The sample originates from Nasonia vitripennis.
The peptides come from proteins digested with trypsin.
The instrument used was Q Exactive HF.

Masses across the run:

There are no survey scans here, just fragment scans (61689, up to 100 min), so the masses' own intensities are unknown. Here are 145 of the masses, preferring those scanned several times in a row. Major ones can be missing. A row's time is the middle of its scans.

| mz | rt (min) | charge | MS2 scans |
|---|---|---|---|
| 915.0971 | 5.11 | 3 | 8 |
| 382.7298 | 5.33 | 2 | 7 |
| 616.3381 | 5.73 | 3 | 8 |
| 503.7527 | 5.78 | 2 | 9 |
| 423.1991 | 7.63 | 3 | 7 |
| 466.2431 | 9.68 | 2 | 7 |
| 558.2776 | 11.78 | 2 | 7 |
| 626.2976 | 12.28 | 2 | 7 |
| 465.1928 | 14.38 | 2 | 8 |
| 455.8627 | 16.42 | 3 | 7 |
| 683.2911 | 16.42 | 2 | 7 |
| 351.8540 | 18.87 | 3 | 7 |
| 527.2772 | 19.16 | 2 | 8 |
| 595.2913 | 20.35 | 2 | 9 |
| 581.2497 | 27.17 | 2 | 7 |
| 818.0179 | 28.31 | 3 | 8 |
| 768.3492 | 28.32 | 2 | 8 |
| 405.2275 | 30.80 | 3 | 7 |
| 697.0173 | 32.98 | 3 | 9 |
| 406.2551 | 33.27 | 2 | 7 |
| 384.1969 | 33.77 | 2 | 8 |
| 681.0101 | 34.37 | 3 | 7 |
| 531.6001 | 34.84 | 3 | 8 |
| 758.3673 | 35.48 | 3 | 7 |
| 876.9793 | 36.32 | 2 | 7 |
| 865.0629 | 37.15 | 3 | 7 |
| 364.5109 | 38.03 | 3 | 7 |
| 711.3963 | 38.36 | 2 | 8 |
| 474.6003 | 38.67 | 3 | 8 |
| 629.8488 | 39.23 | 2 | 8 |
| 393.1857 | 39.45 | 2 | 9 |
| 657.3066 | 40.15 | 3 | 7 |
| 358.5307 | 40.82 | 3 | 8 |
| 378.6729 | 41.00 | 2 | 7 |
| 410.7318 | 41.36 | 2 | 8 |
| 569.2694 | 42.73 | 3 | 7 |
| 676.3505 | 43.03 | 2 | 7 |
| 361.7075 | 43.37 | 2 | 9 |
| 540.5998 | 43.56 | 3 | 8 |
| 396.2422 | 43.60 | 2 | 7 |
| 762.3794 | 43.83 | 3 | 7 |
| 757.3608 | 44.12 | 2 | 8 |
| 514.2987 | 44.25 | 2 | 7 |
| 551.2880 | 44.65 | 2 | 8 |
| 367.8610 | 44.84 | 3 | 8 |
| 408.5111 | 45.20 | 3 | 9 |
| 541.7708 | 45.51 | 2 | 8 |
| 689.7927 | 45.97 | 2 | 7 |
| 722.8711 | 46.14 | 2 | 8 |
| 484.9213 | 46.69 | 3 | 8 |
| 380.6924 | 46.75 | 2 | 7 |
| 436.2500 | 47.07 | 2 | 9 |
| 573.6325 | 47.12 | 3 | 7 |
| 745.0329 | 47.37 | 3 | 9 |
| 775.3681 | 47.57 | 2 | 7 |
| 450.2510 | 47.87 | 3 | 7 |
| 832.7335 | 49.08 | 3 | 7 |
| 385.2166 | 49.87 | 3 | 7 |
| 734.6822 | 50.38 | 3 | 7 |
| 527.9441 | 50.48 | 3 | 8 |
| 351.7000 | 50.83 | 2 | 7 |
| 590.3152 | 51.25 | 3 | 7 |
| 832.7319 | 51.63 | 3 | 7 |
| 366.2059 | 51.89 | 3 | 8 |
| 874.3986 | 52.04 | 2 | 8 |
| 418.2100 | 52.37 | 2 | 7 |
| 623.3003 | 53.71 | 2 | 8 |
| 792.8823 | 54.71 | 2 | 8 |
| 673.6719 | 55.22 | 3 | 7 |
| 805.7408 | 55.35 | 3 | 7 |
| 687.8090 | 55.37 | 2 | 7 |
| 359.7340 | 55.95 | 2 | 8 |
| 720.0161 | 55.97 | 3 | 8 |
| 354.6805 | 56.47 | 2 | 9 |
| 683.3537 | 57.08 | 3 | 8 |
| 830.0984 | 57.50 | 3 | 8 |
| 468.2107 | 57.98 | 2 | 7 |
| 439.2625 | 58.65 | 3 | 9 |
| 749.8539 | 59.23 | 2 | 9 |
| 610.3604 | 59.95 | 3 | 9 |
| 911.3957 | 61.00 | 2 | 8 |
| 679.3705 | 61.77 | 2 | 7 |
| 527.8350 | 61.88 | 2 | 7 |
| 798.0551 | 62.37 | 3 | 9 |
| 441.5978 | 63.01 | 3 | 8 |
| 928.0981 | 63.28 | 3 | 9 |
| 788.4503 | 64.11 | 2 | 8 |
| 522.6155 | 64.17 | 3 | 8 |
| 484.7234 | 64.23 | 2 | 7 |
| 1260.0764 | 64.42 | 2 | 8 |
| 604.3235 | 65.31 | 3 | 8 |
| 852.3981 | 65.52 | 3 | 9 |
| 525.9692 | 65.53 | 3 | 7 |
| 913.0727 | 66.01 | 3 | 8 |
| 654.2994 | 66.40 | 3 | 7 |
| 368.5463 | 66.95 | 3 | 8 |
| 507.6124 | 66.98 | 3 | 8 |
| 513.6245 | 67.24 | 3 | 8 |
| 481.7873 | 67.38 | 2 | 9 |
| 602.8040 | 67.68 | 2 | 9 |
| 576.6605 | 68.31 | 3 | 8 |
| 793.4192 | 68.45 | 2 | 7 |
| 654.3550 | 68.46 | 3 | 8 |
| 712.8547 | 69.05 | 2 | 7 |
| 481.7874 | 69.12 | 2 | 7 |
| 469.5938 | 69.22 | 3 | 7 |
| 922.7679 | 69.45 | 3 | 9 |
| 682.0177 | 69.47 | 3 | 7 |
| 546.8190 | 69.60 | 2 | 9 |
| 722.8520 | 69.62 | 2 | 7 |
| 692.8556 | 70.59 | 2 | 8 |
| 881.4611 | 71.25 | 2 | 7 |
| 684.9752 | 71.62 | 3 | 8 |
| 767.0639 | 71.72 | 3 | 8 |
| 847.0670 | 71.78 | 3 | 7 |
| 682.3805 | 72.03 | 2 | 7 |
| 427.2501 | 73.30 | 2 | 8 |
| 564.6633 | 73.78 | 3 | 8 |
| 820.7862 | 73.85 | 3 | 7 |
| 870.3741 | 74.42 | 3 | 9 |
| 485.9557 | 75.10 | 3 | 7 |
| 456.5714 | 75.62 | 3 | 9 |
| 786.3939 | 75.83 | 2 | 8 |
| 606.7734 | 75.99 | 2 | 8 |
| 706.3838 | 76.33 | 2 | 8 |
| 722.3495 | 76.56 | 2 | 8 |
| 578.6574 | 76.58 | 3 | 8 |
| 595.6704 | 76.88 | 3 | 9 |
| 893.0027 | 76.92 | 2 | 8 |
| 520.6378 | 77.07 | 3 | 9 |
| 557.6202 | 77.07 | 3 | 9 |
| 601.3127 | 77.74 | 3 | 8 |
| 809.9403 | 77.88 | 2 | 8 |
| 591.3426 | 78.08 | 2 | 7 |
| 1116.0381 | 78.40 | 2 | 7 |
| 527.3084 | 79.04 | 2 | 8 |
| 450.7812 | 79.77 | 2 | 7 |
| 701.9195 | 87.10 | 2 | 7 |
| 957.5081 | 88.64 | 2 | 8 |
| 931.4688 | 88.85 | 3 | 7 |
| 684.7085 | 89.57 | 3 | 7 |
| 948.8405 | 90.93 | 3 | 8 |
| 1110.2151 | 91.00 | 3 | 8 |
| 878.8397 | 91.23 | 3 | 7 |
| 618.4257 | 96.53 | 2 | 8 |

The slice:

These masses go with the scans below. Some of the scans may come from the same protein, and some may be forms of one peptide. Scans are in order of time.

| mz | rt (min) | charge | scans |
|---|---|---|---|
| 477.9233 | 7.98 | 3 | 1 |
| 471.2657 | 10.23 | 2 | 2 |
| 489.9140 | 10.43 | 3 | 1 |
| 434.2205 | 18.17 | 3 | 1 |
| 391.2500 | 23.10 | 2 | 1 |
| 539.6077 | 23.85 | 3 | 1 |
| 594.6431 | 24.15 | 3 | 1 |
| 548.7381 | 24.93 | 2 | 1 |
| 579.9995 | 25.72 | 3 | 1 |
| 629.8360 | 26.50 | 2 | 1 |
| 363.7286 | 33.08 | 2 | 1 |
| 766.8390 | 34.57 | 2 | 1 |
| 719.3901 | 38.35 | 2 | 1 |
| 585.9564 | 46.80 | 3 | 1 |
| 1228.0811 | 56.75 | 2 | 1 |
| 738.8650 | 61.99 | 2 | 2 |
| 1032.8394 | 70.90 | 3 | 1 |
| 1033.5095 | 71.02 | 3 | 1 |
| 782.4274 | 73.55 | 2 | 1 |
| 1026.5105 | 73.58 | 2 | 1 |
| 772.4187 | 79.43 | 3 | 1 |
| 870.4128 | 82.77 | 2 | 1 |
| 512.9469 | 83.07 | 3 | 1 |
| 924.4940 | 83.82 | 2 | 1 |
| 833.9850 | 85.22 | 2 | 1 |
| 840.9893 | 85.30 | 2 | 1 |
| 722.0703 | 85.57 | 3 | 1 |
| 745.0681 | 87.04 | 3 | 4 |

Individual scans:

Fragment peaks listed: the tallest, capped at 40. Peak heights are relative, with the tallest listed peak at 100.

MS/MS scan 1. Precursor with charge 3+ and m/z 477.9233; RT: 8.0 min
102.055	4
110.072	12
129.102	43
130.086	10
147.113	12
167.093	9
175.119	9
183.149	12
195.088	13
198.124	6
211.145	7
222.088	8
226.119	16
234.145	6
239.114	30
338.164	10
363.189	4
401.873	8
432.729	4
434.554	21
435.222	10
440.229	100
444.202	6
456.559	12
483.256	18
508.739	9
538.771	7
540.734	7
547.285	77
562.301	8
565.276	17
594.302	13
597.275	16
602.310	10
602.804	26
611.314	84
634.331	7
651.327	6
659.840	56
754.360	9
What each peak is: 175.119 y1, 432.729 y7^2+, 483.256 y8^2+, 547.285 y9^2+, 611.314 y10^2+, 659.840 y11^2+, 440.229 y11^3+, 211.145 b2, 538.771 y9-NH3^2+, 602.310 y10-H2O^2+, 602.804 y10-NH3^2+, 651.327 y11-NH3^2+, 183.149 a2, 198.124 int PQ-CO, 226.119 int PQ, 110.072 immonium H
Suggested sequence: LPQQTNRPHQGR
Probability correct: 99%
Next best: nothing close

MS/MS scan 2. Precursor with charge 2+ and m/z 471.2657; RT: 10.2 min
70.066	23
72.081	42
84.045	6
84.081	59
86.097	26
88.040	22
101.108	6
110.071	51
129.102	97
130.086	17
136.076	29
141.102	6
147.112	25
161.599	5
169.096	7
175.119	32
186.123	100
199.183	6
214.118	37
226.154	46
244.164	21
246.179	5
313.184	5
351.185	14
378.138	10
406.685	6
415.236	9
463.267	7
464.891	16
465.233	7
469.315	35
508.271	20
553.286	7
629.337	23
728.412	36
What each peak is: 147.112 y1, 244.164 y2, 469.315 y4, 629.337 y5, 728.412 y6, 214.118 b2, 313.184 b3, 129.102 y1-H2O, 130.086 y1-NH3, 226.154 y2-H2O, 186.123 a2, 70.066 immonium P, 72.081 immonium V, 84.081 immonium K-NH3, 101.108 immonium K
Suggested sequence: NVVC[Carbamidomethyl]PKPK
Probability correct: 99%
Next best: nothing close

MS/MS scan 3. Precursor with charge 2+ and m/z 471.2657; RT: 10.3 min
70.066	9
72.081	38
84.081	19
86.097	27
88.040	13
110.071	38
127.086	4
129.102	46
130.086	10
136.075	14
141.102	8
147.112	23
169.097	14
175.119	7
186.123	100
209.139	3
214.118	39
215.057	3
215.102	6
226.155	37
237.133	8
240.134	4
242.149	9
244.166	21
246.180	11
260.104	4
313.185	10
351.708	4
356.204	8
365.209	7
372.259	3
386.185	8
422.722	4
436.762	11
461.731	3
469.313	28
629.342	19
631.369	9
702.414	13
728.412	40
The same precursor as scan 2 and at about the same time. Recurring here: scan 2's b2, b3, y1, y2, y4, y5 and y6.
What each peak is: 147.112 y1, 244.166 y2, 372.259 y3, 469.313 y4, 629.342 y5, 728.412 y6, 214.118 b2, 313.185 b3, 129.102 y1-H2O, 130.086 y1-NH3, 226.155 y2-H2O, 186.123 a2, 260.104 int VC[Carbamidomethyl], 386.185 int C[Carbamidomethyl]PK, 70.066 immonium P, 72.081 immonium V, 84.081 immonium K-NH3
Suggested sequence: NVVC[Carbamidomethyl]PKPK
Probability correct: 99%
Next best: nothing close

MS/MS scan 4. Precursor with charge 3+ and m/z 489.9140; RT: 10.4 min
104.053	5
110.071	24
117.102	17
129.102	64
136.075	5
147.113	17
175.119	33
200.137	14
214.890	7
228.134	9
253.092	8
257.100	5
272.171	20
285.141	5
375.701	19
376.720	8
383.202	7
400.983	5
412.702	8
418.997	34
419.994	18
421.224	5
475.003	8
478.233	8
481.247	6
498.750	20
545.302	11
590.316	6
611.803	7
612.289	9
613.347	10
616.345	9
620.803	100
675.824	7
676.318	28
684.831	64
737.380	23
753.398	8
What each peak is: 175.119 y1, 545.302 y4, 616.345 y5, 753.398 y6, 620.803 y10^2+, 684.831 y11^2+, 228.134 b2, 611.803 y10-H2O^2+, 612.289 y10-NH3^2+, 675.824 y11-H2O^2+, 676.318 y11-NH3^2+, 200.137 a2, 253.092 int DH, 110.071 immonium H
Suggested sequence: VQSERDHALQER
Probability correct: 99%
Next best: nothing close

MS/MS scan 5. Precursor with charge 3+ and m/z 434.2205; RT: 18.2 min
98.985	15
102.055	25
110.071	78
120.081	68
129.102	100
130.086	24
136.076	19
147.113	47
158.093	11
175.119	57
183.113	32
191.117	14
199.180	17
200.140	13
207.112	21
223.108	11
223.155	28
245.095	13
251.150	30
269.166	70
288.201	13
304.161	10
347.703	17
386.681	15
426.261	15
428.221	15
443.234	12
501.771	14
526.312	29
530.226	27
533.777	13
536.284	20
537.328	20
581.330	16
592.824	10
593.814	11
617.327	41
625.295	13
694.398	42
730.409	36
What each peak is: 175.119 y1, 537.328 y4, 269.166 y4^2+, 533.777 y9^2+, 158.093 y1-NH3, 207.112 a2, 304.161 a3, 428.221 precursor-H2O^3+, 530.226 int PM[Oxidation]VAD, 110.071 immonium H, 120.081 immonium F
Suggested sequence: FSPM[Oxidation]VADPHKR
Probability correct: 90%
Next best: nothing close

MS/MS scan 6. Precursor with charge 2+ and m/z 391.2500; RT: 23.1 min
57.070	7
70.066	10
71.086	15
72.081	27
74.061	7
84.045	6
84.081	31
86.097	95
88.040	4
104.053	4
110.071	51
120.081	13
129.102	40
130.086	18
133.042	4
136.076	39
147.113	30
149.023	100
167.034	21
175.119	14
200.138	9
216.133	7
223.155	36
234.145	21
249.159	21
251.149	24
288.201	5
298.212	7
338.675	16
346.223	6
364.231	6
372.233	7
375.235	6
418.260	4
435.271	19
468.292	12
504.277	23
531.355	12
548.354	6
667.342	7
What each peak is: 147.113 y1, 234.145 y2, 418.260 y4, 531.355 y5, 251.149 b2, 364.231 b3, 435.271 b4, 548.354 b5, 129.102 y1-H2O, 130.086 y1-NH3, 216.133 y2-H2O, 346.223 b3-H2O, 223.155 a2, 298.212 int ILA, 84.081 immonium K-NH3, 86.097 immonium L/I, 110.071 immonium H
Suggested sequence: HILAISK
Probability correct: 99%
Next best: nothing close

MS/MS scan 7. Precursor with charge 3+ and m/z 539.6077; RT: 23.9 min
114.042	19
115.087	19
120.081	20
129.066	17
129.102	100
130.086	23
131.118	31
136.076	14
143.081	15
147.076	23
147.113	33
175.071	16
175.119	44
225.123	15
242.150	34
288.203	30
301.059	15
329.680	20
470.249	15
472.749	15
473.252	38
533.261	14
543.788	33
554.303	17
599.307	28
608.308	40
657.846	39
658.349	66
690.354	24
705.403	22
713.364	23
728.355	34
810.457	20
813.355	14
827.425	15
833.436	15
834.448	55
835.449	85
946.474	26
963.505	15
What each peak is: 175.119 y1, 288.203 y2, 554.303 y4, 810.457 y7, 470.249 y8^2+, 543.788 y9^2+, 608.308 y10^2+, 657.846 y11^2+, 175.071 b2, 599.307 y10-H2O^2+, 713.364 y12-NH3^2+, 147.076 a2, 120.081 immonium F
Suggested sequence: SSQVEFEGAKHEIR
Probability correct: 99%
Next best: nothing close

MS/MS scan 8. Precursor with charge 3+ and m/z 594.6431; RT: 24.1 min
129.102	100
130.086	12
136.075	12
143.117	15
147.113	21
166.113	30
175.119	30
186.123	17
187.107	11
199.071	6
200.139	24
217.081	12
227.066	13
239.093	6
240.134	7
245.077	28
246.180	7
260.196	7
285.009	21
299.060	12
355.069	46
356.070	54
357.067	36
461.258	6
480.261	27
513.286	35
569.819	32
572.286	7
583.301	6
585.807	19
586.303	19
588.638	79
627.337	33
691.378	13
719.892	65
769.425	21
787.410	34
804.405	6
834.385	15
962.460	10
What each peak is: 175.119 y1, 166.113 y2^2+, 569.819 y9^2+, 627.337 y10^2+, 691.378 y11^2+, 719.892 y12^2+, 480.261 y12^3+, 769.425 y13^2+, 513.286 y13^3+, 245.077 b2, 804.405 b14^2+, 227.066 b2-H2O, 217.081 a2, 588.638 precursor-H2O^3+
Suggested sequence: EDVGKDHLLVESERR
Probability correct: 99%
Next best: nothing close

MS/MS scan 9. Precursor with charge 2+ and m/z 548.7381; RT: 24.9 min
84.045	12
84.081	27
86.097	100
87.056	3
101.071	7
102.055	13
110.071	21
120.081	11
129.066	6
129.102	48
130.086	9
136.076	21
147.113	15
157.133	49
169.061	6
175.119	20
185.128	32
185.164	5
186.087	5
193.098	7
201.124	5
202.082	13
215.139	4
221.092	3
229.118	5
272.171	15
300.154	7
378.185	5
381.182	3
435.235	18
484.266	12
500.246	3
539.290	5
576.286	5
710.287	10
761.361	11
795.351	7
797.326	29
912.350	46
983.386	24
What each peak is: 175.119 y1, 272.171 y2, 435.235 y3, 710.287 y5, 797.326 y6, 912.350 y7, 983.386 y8, 185.128 b2, 300.154 b3, 157.133 a2, 86.097 immonium L/I, 136.076 immonium Y
Suggested sequence: LADSC[Carbamidomethyl]DYPR
Probability correct: 99%
Next best: nothing close

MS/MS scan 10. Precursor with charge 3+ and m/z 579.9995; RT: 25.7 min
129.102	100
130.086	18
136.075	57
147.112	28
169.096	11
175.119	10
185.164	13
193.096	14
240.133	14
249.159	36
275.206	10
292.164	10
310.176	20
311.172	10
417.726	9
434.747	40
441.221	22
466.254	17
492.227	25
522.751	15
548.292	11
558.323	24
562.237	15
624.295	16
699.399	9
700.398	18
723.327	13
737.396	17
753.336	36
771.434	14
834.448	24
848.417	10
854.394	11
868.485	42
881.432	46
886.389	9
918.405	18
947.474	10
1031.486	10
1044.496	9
What each peak is: 147.112 y1, 275.206 y2, 558.323 y5, 700.398 y7, 771.434 y8, 868.485 y9, 434.747 y9^2+, 129.102 y1-H2O, 130.086 y1-NH3, 240.133 b2-NH3, 311.172 int APAA
Suggested sequence: QKLSALTGAPAAAPADKK
Probability correct: 90%
Next best: nothing close

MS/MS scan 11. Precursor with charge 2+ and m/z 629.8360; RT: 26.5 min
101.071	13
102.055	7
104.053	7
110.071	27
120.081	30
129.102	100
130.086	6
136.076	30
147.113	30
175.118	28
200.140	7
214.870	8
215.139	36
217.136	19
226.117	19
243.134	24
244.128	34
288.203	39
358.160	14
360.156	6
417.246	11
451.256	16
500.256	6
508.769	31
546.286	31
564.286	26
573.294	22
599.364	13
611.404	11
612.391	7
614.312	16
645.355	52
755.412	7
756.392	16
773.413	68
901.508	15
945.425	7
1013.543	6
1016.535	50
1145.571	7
What each peak is: 175.118 y1, 288.203 y2, 417.246 y3, 546.286 y4, 645.355 y5, 773.413 y6, 901.508 y7, 451.256 y7^2+, 1016.535 y8, 508.769 y8^2+, 1145.571 y9, 573.294 y9^2+, 243.134 b2, 358.160 b3, 614.312 b5, 756.392 y6-NH3, 500.256 y8-NH3^2+, 564.286 y9-H2O^2+, 215.139 a2, 244.128 int DK, 101.071 immonium Q, 102.055 immonium E
Suggested sequence: IEDKQVEELR
Probability correct: 99%
Next best: nothing close

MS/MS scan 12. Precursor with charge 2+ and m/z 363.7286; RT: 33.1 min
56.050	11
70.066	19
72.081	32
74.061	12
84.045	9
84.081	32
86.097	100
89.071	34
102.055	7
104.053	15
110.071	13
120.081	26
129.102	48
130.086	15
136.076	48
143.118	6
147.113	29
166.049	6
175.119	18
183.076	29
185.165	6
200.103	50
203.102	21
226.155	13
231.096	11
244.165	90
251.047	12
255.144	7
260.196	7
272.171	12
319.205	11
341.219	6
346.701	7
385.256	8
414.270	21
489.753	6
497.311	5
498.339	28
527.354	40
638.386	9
What each peak is: 147.113 y1, 244.165 y2, 414.270 y4, 527.354 y5, 200.103 b2, 129.102 y1-H2O, 130.086 y1-NH3, 226.155 y2-H2O, 638.386 y6-NH3, 183.076 b2-NH3, 70.066 immonium P, 84.045 immonium Q-NH3, 84.081 immonium K-NH3, 86.097 immonium L/I
Suggested sequence: AQLGLPK
Probability correct: 99%
Next best: nothing close

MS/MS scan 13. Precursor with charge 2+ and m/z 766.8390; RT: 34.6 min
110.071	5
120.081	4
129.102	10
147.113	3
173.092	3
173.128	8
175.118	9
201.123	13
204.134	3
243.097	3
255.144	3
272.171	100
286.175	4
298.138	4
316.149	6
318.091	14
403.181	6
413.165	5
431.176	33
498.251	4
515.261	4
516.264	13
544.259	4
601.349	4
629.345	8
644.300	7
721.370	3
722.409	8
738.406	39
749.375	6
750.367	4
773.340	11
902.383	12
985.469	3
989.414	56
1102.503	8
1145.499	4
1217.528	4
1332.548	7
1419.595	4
What each peak is: 175.118 y1, 272.171 y2, 515.261 y4, 644.300 y5, 773.340 y6, 902.383 y7, 989.414 y8, 1102.503 y9, 1217.528 y10, 1332.548 y11, 1419.595 y12, 201.123 b2, 316.149 b3, 431.176 b4, 544.259 b5, 255.144 y2-NH3, 298.138 b3-H2O, 413.165 b4-H2O, 173.128 a2, 403.181 a4, 516.264 a5, 318.091 int SDD
Suggested sequence: LSDDISEEEQDPR
Probability correct: 99%
Next best: nothing close

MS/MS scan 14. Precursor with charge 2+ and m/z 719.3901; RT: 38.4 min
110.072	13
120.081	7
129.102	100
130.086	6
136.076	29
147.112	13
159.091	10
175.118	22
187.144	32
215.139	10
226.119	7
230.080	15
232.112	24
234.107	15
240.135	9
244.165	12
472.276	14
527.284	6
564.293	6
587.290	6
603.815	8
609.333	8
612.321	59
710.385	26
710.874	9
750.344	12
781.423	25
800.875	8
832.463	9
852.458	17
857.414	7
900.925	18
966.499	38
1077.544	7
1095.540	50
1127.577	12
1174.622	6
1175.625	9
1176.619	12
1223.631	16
What each peak is: 175.118 y1, 609.333 y5, 710.385 y6, 781.423 y7, 852.458 y8, 966.499 y9, 1095.540 y10, 1223.631 y11, 612.321 y11^2+, 215.139 b2, 472.276 b4, 603.815 y11-NH3^2+, 187.144 a2, 710.874 precursor-NH3^2+, 120.081 immonium F
Suggested sequence: TLKENAATFSSLR
Probability correct: 99%
Next best: nothing close

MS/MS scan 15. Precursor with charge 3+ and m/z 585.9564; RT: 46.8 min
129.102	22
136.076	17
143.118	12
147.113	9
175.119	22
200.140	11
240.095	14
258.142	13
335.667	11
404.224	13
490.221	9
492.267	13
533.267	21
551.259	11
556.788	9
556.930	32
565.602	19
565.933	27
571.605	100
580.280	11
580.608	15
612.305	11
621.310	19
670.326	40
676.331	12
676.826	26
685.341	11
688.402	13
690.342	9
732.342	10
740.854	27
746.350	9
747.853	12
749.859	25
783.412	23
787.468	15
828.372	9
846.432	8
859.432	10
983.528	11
What each peak is: 175.119 y1, 404.224 y4, 533.267 y5, 670.326 y6, 335.667 y6^2+, 783.412 y7, 983.528 y9, 492.267 y9^2+, 556.788 y10^2+, 621.310 y11^2+, 685.341 y12^2+, 749.859 y13^2+, 258.142 b3, 612.305 b11^2+, 676.826 b12^2+, 676.331 y12-H2O^2+, 740.854 y13-H2O^2+, 580.280 precursor-NH3^3+
Suggested sequence: SGIEQEESLLHESAAR
Probability correct: 99%
Next best: nothing close

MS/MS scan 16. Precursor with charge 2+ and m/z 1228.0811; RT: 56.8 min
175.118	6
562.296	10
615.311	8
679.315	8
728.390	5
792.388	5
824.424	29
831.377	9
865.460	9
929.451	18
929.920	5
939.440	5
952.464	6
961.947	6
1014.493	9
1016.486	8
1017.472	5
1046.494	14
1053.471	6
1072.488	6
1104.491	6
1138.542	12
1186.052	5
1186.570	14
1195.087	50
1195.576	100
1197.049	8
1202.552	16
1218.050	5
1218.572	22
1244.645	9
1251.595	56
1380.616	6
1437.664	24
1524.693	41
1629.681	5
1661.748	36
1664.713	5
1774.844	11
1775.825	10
What each peak is: none made
Suggested sequence: no reliable match
Several fragments fit a peptide of similar m/z: FVDGLM[Oxidation]IHSGEPTNDYVNTATR, charge 2, m/z 1227.07; its peaks: 175.118 y1, 562.296 y5, 679.315 b6, 824.424 y7, 929.451 b8, 1016.486 b9, 1202.552 b11, 1251.595 y11, 1437.664 y13, 1524.693 y14, 1661.748 y15, 1774.844 y16

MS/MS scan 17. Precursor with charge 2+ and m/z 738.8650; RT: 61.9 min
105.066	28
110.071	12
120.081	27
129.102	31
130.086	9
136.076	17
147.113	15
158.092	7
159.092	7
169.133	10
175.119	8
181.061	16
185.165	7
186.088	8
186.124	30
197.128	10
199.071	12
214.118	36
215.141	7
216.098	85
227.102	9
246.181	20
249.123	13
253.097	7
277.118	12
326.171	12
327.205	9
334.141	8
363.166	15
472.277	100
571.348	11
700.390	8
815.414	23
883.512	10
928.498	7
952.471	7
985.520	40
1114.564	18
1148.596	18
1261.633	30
What each peak is: 147.113 y1, 246.181 y2, 472.277 y4, 571.348 y5, 700.390 y6, 815.414 y7, 928.498 y8, 985.520 y9, 1114.564 y10, 1261.633 y11, 216.098 b2, 363.166 b3, 129.102 y1-H2O, 130.086 y1-NH3, 199.071 b2-NH3, 169.133 int VP-CO, 197.128 int VP, 227.102 int PE, 249.123 int FE-CO, 277.118 int FE, 326.171 int EVP, 334.141 int FEG, 120.081 immonium F
Suggested sequence: SQFEGLDEVPEVK
Probability correct: 99%
Next best: nothing close

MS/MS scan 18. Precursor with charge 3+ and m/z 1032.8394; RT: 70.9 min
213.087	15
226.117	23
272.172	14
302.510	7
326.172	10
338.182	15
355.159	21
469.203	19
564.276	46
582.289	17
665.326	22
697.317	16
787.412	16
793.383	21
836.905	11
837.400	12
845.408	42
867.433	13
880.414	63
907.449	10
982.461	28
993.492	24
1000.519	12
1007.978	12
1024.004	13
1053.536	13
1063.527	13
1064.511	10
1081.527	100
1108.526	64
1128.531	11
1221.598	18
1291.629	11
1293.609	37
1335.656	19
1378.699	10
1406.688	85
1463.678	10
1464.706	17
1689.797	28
What each peak is: 338.182 y2, 564.276 y4, 665.326 y5, 793.383 y6, 880.414 y7, 993.492 y8, 1108.526 y9, 1221.598 y10, 1335.656 y11, 1464.706 y12, 1689.797 y14, 845.408 y14^2+, 1007.978 y17^2+, 867.433 b8, 982.461 b9, 1081.527 b10, 1293.609 b12, 1406.688 b13, 1063.527 b10-H2O, 1064.511 b10-NH3, 1053.536 a10, 1378.699 a13, 213.087 int PD, 226.117 int PQ, 326.172 int PDI, 355.159 int PQE, 469.203 int PQEN, 582.289 int PQENI, 697.317 int PQENID
Suggested sequence: SSQINSHLDVPDIPQENIDISQTPEYR picked at isotope +1
Probability correct: 99%
Next best: nothing close

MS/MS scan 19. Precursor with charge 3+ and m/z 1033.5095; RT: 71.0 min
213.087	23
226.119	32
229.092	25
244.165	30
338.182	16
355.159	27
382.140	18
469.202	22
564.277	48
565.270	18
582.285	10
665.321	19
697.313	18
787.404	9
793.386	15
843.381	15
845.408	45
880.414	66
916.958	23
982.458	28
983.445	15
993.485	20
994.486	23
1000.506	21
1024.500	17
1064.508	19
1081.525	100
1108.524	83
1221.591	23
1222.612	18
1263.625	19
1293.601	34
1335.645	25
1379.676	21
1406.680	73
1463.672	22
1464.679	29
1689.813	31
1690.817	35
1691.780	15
What each peak is: 338.182 y2, 564.277 y4, 665.321 y5, 793.386 y6, 880.414 y7, 993.485 y8, 1108.524 y9, 1221.591 y10, 1335.645 y11, 1464.679 y12, 1689.813 y14, 845.408 y14^2+, 982.458 b9, 1081.525 b10, 1293.601 b12, 1406.680 b13, 994.486 b18^2+, 1379.676 b25^2+, 1064.508 b10-NH3, 213.087 int PD, 226.119 int PQ, 355.159 int PQE, 469.202 int PQEN, 582.285 int PQENI, 697.313 int PQENID, 1690.817 y14 M+1
Suggested sequence: SSQINSHLDVPDIPQENIDISQTPEYR picked at isotope +3
Probability correct: 99%
Next best: nothing close

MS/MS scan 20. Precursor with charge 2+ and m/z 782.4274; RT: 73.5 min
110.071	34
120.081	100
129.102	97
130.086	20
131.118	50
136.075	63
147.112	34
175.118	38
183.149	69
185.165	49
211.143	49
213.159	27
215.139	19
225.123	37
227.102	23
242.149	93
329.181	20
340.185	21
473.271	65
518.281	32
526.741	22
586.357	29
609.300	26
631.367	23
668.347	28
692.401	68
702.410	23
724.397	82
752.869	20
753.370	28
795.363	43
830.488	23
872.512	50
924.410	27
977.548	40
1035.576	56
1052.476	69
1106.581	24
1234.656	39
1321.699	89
What each peak is: 147.112 y1, 518.281 y4, 631.367 y5, 702.410 y6, 872.512 y8, 1035.576 y9, 1234.656 y11, 1321.699 y12, 242.149 b2, 329.181 b3, 129.102 y1-H2O, 130.086 y1-NH3, 225.123 b2-NH3, 136.075 immonium Y
Suggested sequence: IQSAQYGLALLEEK picked at isotope +1
Probability correct: 99%
Next best: nothing close

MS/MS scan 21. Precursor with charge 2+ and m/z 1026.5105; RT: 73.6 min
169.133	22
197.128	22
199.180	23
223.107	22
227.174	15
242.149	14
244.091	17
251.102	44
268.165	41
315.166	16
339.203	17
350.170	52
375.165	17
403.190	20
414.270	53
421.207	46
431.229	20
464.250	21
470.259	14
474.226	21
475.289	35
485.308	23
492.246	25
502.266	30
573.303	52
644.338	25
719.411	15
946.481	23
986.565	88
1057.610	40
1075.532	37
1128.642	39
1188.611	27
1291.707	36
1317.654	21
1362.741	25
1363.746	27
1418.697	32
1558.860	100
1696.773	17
What each peak is: 475.289 y4, 946.481 y8, 1075.532 y9, 1188.611 y10, 1317.654 y11, 1418.697 y12, 1696.773 y14, 227.174 b2, 470.259 b4, 199.180 a2
Suggested sequence: LLQDYTELEDENISLQK picked at isotope +1
Probability correct: 99%
Next best: nothing close

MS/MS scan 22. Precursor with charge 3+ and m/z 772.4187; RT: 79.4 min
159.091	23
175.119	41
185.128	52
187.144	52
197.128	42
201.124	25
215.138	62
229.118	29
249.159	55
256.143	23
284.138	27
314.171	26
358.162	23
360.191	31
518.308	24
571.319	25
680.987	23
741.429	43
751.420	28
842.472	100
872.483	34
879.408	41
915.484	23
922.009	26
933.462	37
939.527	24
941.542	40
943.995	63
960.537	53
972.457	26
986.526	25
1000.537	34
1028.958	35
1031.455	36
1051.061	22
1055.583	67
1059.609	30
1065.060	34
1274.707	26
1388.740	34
What each peak is: 960.537 y8, 1059.609 y9, 1274.707 y11, 1388.740 y12, 751.420 y13^2+, 872.483 y15^2+, 922.009 y16^2+, 986.526 y17^2+, 1051.061 y18^2+, 215.138 b2, 197.128 b2-H2O, 187.144 a2, 358.162 int EEV
Suggested sequence: LTEEVELLNSQVEELSNLKK
Probability correct: 90%
Next best: nothing close

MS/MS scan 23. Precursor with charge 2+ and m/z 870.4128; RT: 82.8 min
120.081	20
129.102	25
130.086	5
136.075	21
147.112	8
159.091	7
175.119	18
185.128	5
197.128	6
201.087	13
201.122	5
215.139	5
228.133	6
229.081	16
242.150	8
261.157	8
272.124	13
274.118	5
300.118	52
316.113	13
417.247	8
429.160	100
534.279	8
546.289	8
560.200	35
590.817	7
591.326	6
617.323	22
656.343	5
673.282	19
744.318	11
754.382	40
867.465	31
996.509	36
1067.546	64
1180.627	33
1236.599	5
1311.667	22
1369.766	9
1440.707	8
What each peak is: 175.119 y1, 417.247 y3, 546.289 y4, 617.323 y5, 754.382 y6, 867.465 y7, 996.509 y8, 1067.546 y9, 534.279 y9^2+, 1180.627 y10, 590.817 y10^2+, 1311.667 y11, 656.343 y11^2+, 1440.707 y12, 229.081 b2, 300.118 b3, 429.160 b4, 560.200 b5, 673.282 b6, 744.318 b7, 201.087 a2, 272.124 a3, 185.128 int LA, 316.113 int DAE
Suggested sequence: [Acetyl]-ADAEMLAELHAEIER
Probability correct: 90%
Next best: nothing close

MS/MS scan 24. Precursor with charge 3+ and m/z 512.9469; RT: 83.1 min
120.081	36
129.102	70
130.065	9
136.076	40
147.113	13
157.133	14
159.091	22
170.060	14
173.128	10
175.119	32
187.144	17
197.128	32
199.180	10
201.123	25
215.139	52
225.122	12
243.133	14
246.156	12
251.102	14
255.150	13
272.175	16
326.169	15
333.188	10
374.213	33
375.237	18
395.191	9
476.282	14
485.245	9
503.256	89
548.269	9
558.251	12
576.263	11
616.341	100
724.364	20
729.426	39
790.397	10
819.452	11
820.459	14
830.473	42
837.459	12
What each peak is: 175.119 y1, 246.156 y2, 374.213 y3, 503.256 y4, 616.341 y5, 729.426 y6, 830.473 y7, 243.133 b2, 485.245 y4-H2O, 225.122 b2-H2O, 326.169 b3-H2O, 576.263 b5-H2O, 790.397 b7-H2O, 215.139 a2, 251.102 int SY, 136.076 immonium Y
Suggested sequence: ELTSYITLLEQAR
Probability correct: 99%
Next best: nothing close

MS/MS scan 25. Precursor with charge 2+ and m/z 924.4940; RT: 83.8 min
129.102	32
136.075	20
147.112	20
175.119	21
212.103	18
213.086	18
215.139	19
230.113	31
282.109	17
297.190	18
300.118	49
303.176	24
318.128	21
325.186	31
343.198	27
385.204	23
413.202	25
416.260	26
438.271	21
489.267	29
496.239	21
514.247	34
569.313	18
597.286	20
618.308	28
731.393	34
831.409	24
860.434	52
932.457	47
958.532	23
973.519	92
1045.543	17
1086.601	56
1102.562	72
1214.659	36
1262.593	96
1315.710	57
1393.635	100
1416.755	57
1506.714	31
What each peak is: 147.112 y1, 489.267 y4, 618.308 y5, 731.393 y6, 860.434 y7, 973.519 y8, 1086.601 y9, 1214.659 y10, 1315.710 y11, 1416.755 y12, 318.128 b3, 129.102 y1-H2O, 213.086 b2-H2O, 300.118 b3-H2O, 413.202 b4-H2O, 514.247 b5-H2O, 212.103 int TQ-H2O, 215.139 int LT, 230.113 int TQ, 325.186 int TQI-H2O, 343.198 int TQI
Suggested sequence: ETSLTTQILELENEVK picked at isotope +1
Probability correct: 99%
Next best: nothing close

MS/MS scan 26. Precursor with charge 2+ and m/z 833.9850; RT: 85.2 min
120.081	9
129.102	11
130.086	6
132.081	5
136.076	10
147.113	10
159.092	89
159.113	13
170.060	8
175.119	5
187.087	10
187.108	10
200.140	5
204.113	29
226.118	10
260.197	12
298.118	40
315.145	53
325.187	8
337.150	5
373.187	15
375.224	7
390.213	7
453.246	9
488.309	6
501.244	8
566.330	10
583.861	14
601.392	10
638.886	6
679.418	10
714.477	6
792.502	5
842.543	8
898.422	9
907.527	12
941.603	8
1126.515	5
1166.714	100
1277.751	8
What each peak is: 147.113 y1, 260.197 y2, 375.224 y3, 488.309 y4, 601.392 y5, 714.477 y6, 941.603 y8, 1166.714 y10, 583.861 y10^2+, 187.108 b2, 373.187 b3, 501.244 b4, 129.102 y1-H2O, 130.086 y1-NH3, 1277.751 y11-NH3, 638.886 y11-H2O^2+, 159.113 a2, 226.118 int QP, 315.145 int WQ, 325.187 int PQV, 453.246 int QPQV, 566.330 int PQVQI, 679.418 int PQVQIL, 159.092 immonium W
Suggested sequence: SVWQPQVQILLDLK
Probability correct: 90%
Next best: nothing close

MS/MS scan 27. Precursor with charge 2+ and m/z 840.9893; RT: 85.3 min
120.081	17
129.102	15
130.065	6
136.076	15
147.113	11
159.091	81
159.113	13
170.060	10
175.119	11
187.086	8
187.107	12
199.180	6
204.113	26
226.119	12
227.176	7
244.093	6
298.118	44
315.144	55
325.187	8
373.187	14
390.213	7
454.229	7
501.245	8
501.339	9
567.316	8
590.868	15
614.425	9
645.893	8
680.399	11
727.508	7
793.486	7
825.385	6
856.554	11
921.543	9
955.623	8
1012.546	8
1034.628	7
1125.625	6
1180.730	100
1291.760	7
What each peak is: 147.113 y1, 501.339 y4, 614.425 y5, 727.508 y6, 856.554 y7, 955.623 y8, 1180.730 y10, 590.868 y10^2+, 187.107 b2, 373.187 b3, 501.245 b4, 129.102 y1-H2O, 1291.760 y11-NH3, 645.893 y11-H2O^2+, 159.113 a2, 199.180 int IL-CO, 226.119 int QP, 227.176 int IL, 315.144 int WQ, 325.187 int PQV, 454.229 int PQVE, 567.316 int PQVEI, 680.399 int PQVEIL, 159.091 immonium W
Suggested sequence: SVWQPQVEILLQLK
Probability correct: 99%
Next best: nothing close

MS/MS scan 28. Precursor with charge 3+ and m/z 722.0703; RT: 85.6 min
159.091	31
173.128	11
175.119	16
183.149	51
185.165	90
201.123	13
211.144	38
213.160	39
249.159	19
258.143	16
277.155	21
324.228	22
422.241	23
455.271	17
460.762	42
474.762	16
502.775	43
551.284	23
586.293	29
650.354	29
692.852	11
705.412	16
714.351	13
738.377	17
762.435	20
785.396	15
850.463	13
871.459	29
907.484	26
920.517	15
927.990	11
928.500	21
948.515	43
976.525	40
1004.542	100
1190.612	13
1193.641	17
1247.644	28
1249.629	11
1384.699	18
What each peak is: 422.241 y3, 551.284 y4, 650.354 y5, 850.463 y7, 907.484 y8, 1004.542 y9, 502.775 y9^2+, 1190.612 y10, 1247.644 y11, 1384.699 y12, 692.852 y12^2+, 871.459 y15^2+, 927.990 y16^2+, 976.525 y17^2+, 213.160 b2, 258.143 y2-NH3, 185.165 a2, 173.128 int SI-CO, 183.149 int LP-CO, 201.123 int SI, 211.144 int LP, 324.228 int LPL, 455.271 int PLLM, 705.412 int PLLMLH, 159.091 immonium W
Suggested sequence: VLPLLMLHGWPGSIVEFQK
Probability correct: 99%
Next best: nothing close

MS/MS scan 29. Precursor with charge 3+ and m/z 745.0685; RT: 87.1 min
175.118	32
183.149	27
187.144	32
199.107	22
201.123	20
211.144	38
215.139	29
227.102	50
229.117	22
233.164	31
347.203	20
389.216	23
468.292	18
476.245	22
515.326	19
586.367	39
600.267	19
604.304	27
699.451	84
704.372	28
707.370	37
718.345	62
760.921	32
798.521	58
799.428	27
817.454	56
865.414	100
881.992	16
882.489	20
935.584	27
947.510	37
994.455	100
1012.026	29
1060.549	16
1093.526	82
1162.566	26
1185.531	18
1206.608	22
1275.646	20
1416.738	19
What each peak is: 175.118 y1, 515.326 y4, 586.367 y5, 699.451 y6, 798.521 y7, 935.584 y8, 468.292 y8^2+, 704.372 y12^2+, 760.921 y13^2+, 817.454 y14^2+, 881.992 y15^2+, 947.510 y16^2+, 1012.026 y17^2+, 1060.549 y18^2+, 707.370 y18^3+, 211.144 b2, 600.267 b5, 1185.531 b10, 718.345 b12^2+, 183.149 a2, 199.107 int PE-CO, 201.123 int DL-CO, 227.102 int PE, 229.117 int DL, 882.489 y15^2+ M+1
Suggested sequence: IPEMELLEDDLHVLALVQR
Probability correct: 99%
Next best: nothing close
Probably mixed in: FIQVESLPLIVEFNQETAR, charge 3, m/z 745.07; its peaks: 347.203 y3, 389.216 b3, 476.245 y4, 604.304 y5, 865.414 y7, 994.455 y8, 1093.526 y9, 1206.608 y10, 1416.738 y12

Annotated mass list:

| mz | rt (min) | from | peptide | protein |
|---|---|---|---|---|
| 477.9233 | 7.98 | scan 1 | LPQQTNRPHQGR | Protein bicaudal D (A0A7M7TA75) |
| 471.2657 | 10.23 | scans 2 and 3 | NVVC[Carbamidomethyl]PKPK | chitinase (A0A7M7IST7) |
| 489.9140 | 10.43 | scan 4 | VQSERDHALQER | Protein bicaudal D (A0A7M7TA75) |
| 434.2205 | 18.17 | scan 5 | FSPM[Oxidation]VADPHKR | chitinase (A0A7M7IST7) |
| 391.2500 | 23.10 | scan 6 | HILAISK | Methionine--tRNA ligase, cytoplasmic (A0A7M7LKN2) |
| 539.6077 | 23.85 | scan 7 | SSQVEFEGAKHEIR | Protein bicaudal D (A0A7M7TA75) |
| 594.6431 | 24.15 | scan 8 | EDVGKDHLLVESERR | Protein bicaudal D (A0A7M7TA75) |
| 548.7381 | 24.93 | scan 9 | LADSC[Carbamidomethyl]DYPR | chitinase (A0A7M7IST7) |
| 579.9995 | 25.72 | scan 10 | QKLSALTGAPAAAPADKK | Methionine--tRNA ligase, cytoplasmic (A0A7M7LKN2) |
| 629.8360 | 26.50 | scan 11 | IEDKQVEELR | Methionine--tRNA ligase, cytoplasmic (A0A7M7LKN2) |
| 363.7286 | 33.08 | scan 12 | AQLGLPK | Methionine--tRNA ligase, cytoplasmic (A0A7M7LKN2) |
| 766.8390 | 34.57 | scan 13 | LSDDISEEEQDPR | chitinase (A0A7M7IST7) |
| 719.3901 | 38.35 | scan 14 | TLKENAATFSSLR | Protein bicaudal D (A0A7M7TA75) |
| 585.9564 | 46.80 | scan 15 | SGIEQEESLLHESAAR | Protein bicaudal D (A0A7M7TA75) |
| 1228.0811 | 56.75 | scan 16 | unassigned | - |
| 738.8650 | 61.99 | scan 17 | SQFEGLDEVPEVK | chitinase (A0A7M7IST7) |
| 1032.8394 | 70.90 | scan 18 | SSQINSHLDVPDIPQENIDISQTPEYR picked at isotope +1 | chitinase (A0A7M7IST7) |
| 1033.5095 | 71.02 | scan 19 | SSQINSHLDVPDIPQENIDISQTPEYR picked at isotope +3 | chitinase (A0A7M7IST7) |
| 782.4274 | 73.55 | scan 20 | IQSAQYGLALLEEK picked at isotope +1 | Protein bicaudal D (A0A7M7TA75) |
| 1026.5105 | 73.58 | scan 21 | LLQDYTELEDENISLQK picked at isotope +1 | Protein bicaudal D (A0A7M7TA75) |
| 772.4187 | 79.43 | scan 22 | LTEEVELLNSQVEELSNLKK | Protein bicaudal D (A0A7M7TA75) |
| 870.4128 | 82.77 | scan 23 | [Acetyl]-ADAEMLAELHAEIER | Protein bicaudal D (A0A7M7TA75) |
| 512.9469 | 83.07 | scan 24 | ELTSYITLLEQAR | Methionine--tRNA ligase, cytoplasmic (A0A7M7LKN2) |
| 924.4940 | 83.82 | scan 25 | ETSLTTQILELENEVK picked at isotope +1 | Protein bicaudal D (A0A7M7TA75) |
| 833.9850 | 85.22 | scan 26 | SVWQPQVQILLDLK | Methionine--tRNA ligase, cytoplasmic (A0A7M7LKN2) |
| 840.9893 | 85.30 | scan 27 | SVWQPQVEILLQLK | Methionine--tRNA ligase, cytoplasmic (A0A7M7LKN2) |
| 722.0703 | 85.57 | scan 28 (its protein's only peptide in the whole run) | VLPLLMLHGWPGSIVEFQK | EH1 (rests on one peptide) |
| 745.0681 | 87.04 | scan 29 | IPEMELLEDDLHVLALVQR | Methionine--tRNA ligase, cytoplasmic (A0A7M7LKN2) |

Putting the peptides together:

- Scans 1, 4, 7, 8, 14, 15, 20, 21, 22, 23 and 25: 11 peptides of Protein bicaudal D (A0A7M7TA75). These scans cover residues 2-16, 29-42, 83-114, 123-149, 165-181, 188-201, 203-222, 674-686 and 770-781 of its 784 residues.
- Scans 2, 3, 5, 9, 13, 17, 18 and 19: 6 peptides of chitinase (A0A7M7IST7). These scans cover residues 116-126, 601-617, 711-723, 831-843 and 1623-1649 of its 1845 residues.
- Scans 6, 10, 11, 12, 24, 26, 27 and 29: 8 peptides of Methionine--tRNA ligase, cytoplasmic (100118578, A0A7M7LKN2). These scans cover residues 667-698, 705-711, 767-773, 803-812, 858-871 and 932-963 of its 968 residues.